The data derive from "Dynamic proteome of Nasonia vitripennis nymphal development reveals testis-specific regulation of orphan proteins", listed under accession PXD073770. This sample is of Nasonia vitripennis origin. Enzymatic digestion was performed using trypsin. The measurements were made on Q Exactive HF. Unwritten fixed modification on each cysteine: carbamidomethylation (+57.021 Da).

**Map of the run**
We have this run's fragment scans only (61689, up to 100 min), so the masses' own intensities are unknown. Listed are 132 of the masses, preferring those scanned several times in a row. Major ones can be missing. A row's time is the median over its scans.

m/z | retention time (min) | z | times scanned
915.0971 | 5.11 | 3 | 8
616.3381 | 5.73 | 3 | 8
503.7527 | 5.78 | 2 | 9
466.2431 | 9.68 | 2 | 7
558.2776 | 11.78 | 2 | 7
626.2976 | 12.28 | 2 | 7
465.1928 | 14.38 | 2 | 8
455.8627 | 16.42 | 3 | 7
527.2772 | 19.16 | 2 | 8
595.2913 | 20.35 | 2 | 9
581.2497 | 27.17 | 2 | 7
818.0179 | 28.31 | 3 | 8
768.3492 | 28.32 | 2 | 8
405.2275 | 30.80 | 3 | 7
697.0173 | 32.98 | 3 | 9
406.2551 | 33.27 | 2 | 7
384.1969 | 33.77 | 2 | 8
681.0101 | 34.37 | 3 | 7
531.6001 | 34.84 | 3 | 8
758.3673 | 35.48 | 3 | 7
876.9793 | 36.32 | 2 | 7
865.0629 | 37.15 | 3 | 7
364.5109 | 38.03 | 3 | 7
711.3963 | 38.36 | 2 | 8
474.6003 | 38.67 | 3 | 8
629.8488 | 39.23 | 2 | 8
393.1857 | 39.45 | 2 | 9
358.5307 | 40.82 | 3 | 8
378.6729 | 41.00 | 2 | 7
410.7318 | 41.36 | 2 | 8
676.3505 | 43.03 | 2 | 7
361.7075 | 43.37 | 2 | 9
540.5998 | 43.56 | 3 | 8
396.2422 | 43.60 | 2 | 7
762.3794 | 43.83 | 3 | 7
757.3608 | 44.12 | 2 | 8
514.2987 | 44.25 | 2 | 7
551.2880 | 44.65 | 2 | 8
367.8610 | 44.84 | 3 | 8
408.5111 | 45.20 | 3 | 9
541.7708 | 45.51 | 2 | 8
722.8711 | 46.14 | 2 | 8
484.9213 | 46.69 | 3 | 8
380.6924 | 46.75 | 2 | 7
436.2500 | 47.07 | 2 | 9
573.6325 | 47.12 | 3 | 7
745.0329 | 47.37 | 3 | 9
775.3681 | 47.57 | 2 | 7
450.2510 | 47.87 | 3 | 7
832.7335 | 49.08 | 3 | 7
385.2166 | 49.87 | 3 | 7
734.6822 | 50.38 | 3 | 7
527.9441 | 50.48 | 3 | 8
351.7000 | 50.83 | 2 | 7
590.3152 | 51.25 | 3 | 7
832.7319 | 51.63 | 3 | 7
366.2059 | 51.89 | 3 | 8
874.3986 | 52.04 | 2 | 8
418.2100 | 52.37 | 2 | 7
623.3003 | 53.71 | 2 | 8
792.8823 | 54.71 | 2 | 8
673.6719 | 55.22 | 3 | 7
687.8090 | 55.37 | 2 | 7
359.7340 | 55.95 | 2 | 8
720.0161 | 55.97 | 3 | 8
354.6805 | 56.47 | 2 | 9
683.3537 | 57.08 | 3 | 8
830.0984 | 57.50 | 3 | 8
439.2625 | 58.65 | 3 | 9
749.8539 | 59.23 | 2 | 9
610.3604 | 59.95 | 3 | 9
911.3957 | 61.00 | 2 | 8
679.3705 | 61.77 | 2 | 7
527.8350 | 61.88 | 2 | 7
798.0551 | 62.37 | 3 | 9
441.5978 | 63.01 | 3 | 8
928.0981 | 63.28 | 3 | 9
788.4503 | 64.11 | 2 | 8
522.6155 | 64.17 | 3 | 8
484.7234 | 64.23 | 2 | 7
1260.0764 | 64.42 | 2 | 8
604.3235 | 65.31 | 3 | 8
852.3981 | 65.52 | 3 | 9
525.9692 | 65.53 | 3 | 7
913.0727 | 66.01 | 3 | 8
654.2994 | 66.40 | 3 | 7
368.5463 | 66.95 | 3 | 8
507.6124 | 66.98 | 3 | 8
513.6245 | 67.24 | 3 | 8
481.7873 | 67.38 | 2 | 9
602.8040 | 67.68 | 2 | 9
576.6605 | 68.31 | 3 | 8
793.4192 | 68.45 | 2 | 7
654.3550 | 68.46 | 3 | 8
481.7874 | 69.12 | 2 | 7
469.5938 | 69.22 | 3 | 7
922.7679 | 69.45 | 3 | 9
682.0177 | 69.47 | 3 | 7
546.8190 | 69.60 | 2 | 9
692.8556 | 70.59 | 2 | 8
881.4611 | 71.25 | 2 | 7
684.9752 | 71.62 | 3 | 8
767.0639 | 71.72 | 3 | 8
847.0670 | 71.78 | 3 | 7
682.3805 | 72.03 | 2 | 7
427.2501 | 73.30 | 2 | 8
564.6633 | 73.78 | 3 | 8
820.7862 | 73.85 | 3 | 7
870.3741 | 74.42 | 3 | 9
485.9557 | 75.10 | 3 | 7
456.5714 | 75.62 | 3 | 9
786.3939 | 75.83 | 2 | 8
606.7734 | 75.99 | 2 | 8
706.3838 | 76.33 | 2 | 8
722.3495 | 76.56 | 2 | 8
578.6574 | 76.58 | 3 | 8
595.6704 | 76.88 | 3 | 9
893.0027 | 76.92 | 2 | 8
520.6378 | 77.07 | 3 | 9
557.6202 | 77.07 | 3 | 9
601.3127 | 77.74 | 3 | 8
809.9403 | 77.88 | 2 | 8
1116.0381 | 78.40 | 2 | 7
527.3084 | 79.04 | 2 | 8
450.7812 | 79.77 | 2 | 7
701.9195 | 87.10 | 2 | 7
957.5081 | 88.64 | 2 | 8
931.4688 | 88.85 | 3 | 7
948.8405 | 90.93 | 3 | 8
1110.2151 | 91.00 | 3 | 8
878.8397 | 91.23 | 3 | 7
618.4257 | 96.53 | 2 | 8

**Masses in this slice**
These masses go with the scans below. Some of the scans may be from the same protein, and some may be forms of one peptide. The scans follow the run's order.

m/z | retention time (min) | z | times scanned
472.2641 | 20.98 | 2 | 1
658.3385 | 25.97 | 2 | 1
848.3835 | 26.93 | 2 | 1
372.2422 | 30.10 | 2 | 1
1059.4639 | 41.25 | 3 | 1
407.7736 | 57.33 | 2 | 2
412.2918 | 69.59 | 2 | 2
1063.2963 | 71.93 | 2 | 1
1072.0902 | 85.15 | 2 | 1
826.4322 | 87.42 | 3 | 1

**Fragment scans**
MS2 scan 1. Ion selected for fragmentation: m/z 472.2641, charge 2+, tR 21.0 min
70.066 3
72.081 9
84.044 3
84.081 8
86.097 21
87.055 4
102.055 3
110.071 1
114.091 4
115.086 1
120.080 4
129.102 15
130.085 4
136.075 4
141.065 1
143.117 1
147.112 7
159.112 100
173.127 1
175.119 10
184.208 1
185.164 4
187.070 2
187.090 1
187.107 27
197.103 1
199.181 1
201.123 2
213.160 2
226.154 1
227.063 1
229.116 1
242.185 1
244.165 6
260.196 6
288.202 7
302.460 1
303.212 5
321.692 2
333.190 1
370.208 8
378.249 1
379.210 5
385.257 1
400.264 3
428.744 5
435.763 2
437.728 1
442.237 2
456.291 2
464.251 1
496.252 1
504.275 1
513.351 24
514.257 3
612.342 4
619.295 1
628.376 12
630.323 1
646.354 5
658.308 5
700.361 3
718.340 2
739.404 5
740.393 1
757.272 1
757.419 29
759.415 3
Assignments:
- 147.112: y1+
- 244.165: y2+
- 400.264: y3+
- 513.351: y4+
- 628.376: y5+
- 757.419: y6+
- 379.210: y6++
- 428.744: y7++
- 187.107: b2+
- 700.361: b6+
- 129.102: y1-H2O+
- 130.085: y1-NH3+
- 226.154: y2-H2O+
- 739.404: y6-H2O+
- 740.393: y6-NH3+
- 370.208: y6-H2O++
- 159.112: a2+
- 201.123: int(VE-CO)
- 229.116: int(VE)
- 70.066: immonium P
- 72.081: immonium V
- 84.044: immonium E-H2O
- 84.081: immonium K-NH3
- 86.097: immonium L/I
- 102.055: immonium E
Suggested sequence: SVEDLRPK
How sure: 99%
Close rivals: none

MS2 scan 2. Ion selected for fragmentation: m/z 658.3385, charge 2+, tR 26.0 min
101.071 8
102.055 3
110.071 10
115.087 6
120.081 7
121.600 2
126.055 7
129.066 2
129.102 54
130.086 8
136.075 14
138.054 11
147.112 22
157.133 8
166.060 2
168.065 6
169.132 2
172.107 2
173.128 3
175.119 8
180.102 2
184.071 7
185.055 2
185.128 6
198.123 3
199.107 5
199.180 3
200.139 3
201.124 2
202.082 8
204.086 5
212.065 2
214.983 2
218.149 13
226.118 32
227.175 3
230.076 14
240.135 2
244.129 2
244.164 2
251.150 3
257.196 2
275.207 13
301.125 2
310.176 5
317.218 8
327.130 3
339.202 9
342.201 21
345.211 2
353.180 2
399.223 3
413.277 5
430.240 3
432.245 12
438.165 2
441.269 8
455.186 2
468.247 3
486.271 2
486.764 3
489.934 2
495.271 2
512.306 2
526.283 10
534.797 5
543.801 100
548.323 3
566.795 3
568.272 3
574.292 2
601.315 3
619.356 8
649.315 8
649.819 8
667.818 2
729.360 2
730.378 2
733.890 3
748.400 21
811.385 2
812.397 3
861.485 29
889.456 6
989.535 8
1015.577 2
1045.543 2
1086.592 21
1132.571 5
Assignments:
- 147.112: y1+
- 275.207: y2+
- 548.323: y4+
- 619.356: y5+
- 748.400: y6+
- 861.485: y7+
- 989.535: y8+
- 495.271: y8++
- 1086.592: y9+
- 543.801: y9++
- 601.315: y10++
- 230.076: b2+
- 327.130: b3+
- 455.186: b4+
- 568.272: b5+
- 129.102: y1-H2O+
- 130.086: y1-NH3+
- 257.196: y2-H2O+
- 486.271: y8-H2O++
- 486.764: y8-NH3++
- 534.797: y9-H2O++
- 212.065: b2-H2O+
- 438.165: b4-NH3+
- 202.082: a2+
- 649.819: p-NH3++
- 198.123: int(PQ-CO)
- 226.118: int(PQ)
- 339.202: int(PQI)
- 468.247: int(PQIE)
- 101.071: immonium Q
- 102.055: immonium E
Suggested sequence: NDPQIEACIKK
How sure: 99%
Close rivals: none

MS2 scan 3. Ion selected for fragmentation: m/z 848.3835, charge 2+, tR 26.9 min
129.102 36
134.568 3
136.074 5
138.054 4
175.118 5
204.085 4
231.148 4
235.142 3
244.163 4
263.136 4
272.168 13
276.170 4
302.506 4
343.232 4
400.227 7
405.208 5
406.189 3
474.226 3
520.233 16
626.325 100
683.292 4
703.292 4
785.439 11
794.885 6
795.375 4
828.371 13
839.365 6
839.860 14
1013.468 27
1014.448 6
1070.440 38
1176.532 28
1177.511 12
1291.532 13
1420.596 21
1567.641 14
Assignments:
- 175.118: y1+
- 272.168: y2+
- 400.227: y3+
- 626.325: y5+
- 828.371: y7+
- 1013.468: y9+
- 1176.532: y10+
- 1291.532: y11+
- 1420.596: y12+
- 1567.641: y13+
- 276.170: b2+
- 405.208: b3+
- 520.233: b4+
- 683.292: b5+
- 1070.440: b9+
- 406.189: y7-NH3++
- 839.365: p-H2O++
- 839.860: p-NH3++
- 136.074: immonium Y
Suggested sequence: KFEDYGQSDPEQPR
How sure: 99%
Close rivals: none

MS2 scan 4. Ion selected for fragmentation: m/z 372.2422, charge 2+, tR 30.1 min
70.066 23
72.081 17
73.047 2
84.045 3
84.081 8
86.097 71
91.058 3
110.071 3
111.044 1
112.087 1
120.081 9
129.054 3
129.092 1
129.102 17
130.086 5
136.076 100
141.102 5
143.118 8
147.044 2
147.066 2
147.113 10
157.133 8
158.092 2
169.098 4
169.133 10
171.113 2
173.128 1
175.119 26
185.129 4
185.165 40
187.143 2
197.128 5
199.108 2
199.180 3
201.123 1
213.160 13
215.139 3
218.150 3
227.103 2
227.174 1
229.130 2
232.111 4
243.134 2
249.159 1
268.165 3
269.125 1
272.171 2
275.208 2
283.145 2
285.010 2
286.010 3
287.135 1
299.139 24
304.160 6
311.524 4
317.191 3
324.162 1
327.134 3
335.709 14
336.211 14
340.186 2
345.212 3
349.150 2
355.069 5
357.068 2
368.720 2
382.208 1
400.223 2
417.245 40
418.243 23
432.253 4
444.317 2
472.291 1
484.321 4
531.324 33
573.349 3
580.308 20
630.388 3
Assignments:
- 175.119: y1+
- 317.191: y3+
- 418.243: y4+
- 531.324: y5+
- 630.388: y6+
- 213.160: b2+
- 158.092: y1-NH3+
- 229.130: y2-NH3+
- 400.223: y4-H2O+
- 185.165: a2+
- 72.081: immonium V
- 86.097: immonium L/I
- 112.087: immonium R-NH3
Suggested sequence: LVITAAR
How sure: 98%
Close rivals: none

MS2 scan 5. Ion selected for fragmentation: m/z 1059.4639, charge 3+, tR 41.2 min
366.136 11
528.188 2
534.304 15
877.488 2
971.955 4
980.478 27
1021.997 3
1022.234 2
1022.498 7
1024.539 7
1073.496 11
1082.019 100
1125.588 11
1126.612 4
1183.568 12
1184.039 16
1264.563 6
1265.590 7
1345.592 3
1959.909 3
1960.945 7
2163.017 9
Assignments: no assignments
Suggested sequence: unidentified

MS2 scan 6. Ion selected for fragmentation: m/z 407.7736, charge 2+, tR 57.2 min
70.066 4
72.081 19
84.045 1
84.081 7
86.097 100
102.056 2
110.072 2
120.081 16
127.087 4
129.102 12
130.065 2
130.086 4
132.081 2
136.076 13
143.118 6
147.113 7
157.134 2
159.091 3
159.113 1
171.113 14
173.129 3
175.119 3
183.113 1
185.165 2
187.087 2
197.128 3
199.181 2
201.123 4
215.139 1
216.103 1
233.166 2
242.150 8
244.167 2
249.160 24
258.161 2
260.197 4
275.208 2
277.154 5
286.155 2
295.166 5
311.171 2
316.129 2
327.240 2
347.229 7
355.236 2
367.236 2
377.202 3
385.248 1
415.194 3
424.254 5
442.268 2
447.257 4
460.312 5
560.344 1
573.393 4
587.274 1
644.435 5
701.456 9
Assignments:
- 147.113: y1+
- 260.197: y2+
- 347.229: y3+
- 460.312: y4+
- 573.393: y5+
- 644.435: y6+
- 701.456: y7+
- 171.113: b2+
- 242.150: b3+
- 355.236: b4+
- 129.102: y1-H2O+
- 130.086: y1-NH3+
- 143.118: a2+
- 327.240: a4+
- 173.129: int(LS-CO)
- 183.113: int(LS-H2O)
- 201.123: int(LS)
- 385.248: int(ALLS)
- 84.081: immonium K-NH3
- 86.097: immonium L/I
Suggested sequence: LGALLSIK
How sure: 99%
Close rivals: none

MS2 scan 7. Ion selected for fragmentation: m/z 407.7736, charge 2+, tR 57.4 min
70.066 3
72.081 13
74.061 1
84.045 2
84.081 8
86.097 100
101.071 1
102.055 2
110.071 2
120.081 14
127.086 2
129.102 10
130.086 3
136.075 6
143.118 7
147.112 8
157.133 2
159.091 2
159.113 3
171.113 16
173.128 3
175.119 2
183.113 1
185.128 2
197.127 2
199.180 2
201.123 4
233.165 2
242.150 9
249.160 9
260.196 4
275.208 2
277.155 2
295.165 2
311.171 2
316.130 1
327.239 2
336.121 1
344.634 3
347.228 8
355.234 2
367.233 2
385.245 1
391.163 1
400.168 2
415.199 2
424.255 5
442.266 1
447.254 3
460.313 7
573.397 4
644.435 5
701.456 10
Same precursor as scan 6 and at about the same time. The peaks in common include that scan's b4+, y1+, y2+, y3+, y4+, y5+, y6+ and y7+.
Assignments:
- 147.112: y1+
- 260.196: y2+
- 347.228: y3+
- 460.313: y4+
- 573.397: y5+
- 644.435: y6+
- 701.456: y7+
- 171.113: b2+
- 242.150: b3+
- 355.234: b4+
- 129.102: y1-H2O+
- 130.086: y1-NH3+
- 143.118: a2+
- 327.239: a4+
- 157.133: int(AL-CO)
- 173.128: int(LS-CO)
- 183.113: int(LS-H2O)
- 185.128: int(AL)
- 201.123: int(LS)
- 385.245: int(ALLS)
- 84.081: immonium K-NH3
- 86.097: immonium L/I
Suggested sequence: LGALLSIK
How sure: 99%
Close rivals: none

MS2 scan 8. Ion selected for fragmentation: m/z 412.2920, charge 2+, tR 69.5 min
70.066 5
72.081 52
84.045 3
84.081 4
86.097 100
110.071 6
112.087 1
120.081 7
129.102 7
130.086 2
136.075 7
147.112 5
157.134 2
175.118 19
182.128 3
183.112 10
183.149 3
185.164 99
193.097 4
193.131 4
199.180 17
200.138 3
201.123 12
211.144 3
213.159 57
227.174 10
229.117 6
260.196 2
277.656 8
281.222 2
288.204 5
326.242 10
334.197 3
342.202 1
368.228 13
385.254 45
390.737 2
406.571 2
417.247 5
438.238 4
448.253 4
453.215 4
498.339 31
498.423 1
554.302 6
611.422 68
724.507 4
Assignments:
- 175.118: y1+
- 288.204: y2+
- 385.254: y3+
- 498.339: y4+
- 611.422: y5+
- 724.507: y6+
- 213.159: b2+
- 326.242: b3+
- 368.228: y3-NH3+
- 185.164: a2+
- 183.149: int(LP-CO)
- 199.180: int(LL-CO)
- 211.144: int(LP)
- 227.174: int(LL)
- 70.066: immonium P
- 72.081: immonium V
- 86.097: immonium L/I
- 112.087: immonium R-NH3
Suggested sequence: VLLLPIR
How sure: 99%
Close rivals: none

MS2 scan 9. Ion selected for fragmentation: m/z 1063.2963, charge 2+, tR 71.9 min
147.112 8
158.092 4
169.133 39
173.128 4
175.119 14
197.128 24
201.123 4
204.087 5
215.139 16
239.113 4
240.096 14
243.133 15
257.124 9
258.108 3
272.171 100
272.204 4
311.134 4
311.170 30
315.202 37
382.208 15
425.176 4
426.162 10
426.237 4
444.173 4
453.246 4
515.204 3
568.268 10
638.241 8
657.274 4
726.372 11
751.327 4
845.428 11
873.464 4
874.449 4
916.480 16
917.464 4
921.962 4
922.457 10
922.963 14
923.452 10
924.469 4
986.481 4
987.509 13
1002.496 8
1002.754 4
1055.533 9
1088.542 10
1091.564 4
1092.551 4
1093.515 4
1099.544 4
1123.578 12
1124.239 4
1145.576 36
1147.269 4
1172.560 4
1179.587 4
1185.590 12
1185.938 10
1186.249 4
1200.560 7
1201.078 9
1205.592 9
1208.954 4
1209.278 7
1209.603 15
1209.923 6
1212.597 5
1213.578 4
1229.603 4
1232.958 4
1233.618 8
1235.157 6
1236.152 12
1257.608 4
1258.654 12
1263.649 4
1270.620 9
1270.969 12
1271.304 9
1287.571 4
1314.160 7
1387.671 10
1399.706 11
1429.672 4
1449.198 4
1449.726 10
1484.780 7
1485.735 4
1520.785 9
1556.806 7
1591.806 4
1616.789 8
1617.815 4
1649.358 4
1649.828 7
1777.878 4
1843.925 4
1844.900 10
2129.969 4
Assignments: no assignments
Suggested sequence: none found

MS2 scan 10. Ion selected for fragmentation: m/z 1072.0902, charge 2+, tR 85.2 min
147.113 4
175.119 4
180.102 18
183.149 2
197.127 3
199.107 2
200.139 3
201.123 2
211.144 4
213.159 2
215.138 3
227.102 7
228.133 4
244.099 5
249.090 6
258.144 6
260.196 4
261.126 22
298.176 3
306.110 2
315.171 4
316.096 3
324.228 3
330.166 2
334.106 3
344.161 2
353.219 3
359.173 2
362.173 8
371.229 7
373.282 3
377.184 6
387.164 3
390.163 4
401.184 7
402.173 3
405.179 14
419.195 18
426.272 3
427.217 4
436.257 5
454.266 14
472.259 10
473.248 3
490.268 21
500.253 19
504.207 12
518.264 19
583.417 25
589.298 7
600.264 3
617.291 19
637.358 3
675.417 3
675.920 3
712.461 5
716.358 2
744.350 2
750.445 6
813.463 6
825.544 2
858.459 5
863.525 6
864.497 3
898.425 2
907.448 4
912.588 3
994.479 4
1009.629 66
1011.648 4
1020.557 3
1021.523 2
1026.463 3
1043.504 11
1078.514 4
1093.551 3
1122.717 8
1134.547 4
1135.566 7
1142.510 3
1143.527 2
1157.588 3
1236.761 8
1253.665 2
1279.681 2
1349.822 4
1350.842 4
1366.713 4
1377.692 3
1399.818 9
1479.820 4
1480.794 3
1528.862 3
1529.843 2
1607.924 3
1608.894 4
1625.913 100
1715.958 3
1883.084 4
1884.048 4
Assignments:
- 147.113: y1+
- 260.196: y2+
- 373.282: y3+
- 583.417: y5+
- 712.461: y6+
- 825.544: y7+
- 912.588: y8+
- 1009.629: y9+
- 1122.717: y10+
- 1236.761: y11+
- 1399.818: y12+
- 1528.862: y13+
- 1625.913: y14+
- 813.463: y14++
- 261.126: b2+
- 362.173: b3+
- 419.195: b4+
- 518.264: b5+
- 744.350: b7+
- 1134.547: b10+
- 1607.924: y14-H2O+
- 1608.894: y14-NH3+
- 197.127: b2-CH4SO+
- 298.176: b3-CH4SO+
- 344.161: b3-H2O+
- 401.184: b4-H2O+
- 454.266: b5-CH4SO+
- 500.253: b5-H2O+
- 490.268: a5+
- 183.149: int(IP-CO)
- 199.107: int(PE-CO)
- 200.139: int(NI-CO)
- 201.123: int(SL)
- 211.144: int(IP)
- 227.102: int(PE)
- 228.133: int(NI)
- 249.090: int(M[+15.9949]T)
- 258.144: int(TGV)
- 306.110: int(M[+15.9949]TG)
- 324.228: int(PLL)
- 330.166: int(SLE)
- 390.163: int(PEY)
- 405.179: int(M[+15.9949]TGV)
- 427.217: int(PSLE)
- 504.207: int(PEYN)
- 617.291: int(PEYNI)
- 637.358: int(PSLEPL)
Suggested sequence: LM[+15.9949]TGVPEYNIPSLEPLLLK
How sure: 99%
Close rivals: none

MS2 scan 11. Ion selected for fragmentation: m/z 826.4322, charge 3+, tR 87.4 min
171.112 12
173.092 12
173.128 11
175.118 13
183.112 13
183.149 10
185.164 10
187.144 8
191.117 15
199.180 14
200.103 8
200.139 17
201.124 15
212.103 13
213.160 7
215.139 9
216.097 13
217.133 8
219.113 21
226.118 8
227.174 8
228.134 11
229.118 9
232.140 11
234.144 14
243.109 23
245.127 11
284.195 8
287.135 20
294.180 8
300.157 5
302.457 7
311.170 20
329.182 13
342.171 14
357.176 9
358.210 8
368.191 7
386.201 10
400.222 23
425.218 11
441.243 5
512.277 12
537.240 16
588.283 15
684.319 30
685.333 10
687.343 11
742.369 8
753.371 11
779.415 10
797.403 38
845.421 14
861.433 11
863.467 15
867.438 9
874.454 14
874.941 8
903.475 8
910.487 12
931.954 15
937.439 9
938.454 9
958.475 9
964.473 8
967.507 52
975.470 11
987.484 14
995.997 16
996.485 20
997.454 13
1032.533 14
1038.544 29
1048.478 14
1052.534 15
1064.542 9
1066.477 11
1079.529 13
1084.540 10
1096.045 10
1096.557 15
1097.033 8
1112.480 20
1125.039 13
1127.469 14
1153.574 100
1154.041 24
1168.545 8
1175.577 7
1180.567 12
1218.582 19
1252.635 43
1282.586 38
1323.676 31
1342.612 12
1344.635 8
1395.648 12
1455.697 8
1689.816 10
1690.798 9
Assignments:
- 175.118: y1+
- 232.140: y2+
- 937.439: y8+
- 1066.477: y9+
- 1342.612: y11+
- 1455.697: y12+
- 1689.816: y14+
- 845.421: y14++
- 219.113: b2+
- 1048.478: y9-H2O+
- 191.117: a2+
Suggested sequence: FALDILLPHLYIEGQYEIDGR picked at isotope +2
How sure: 70%
Close rivals: none

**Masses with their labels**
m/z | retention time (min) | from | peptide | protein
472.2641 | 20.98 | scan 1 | SVEDLRPK | Uncharacterized protein (A0A7M7G8C6)
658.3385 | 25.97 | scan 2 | NDPQIEACIKK | Uncharacterized protein (A0A7M7G8C6)
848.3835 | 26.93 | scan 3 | KFEDYGQSDPEQPR | Uncharacterized protein (A0A7M7QVB9)
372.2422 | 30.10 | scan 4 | LVITAAR | Uncharacterized protein (A0A7M7QVB9)
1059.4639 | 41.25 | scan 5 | not assigned | -
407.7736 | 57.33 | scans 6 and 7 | LGALLSIK | Uncharacterized protein (A0A7M7QVB9)
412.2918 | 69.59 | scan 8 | VLLLPIR | Uncharacterized protein (A0A7M7G8C6)
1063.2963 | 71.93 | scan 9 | not assigned | -
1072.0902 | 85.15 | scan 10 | LM[+15.9949]TGVPEYNIPSLEPLLLK | Uncharacterized protein (A0A7M7G8C6)
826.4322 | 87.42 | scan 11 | FALDILLPHLYIEGQYEIDGR picked at isotope +2 (uncertain) | Uncharacterized protein (A0A7M7G8C6), if the peptide is right

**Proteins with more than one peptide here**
- Scans 1, 2, 8 and 10: 4 peptides of Uncharacterized protein (100123404, A0A7M7G8C6). These scans cover residues 33-70 and 131-137 of its 248 residues. Scan 11 may belong here too.
- Scans 3, 4, 6 and 7: 3 peptides of Uncharacterized protein (107980454, A0A7M7QVB9). These scans cover residues 1033-1046, 1120-1126 and 1176-1183 of its 1223 residues.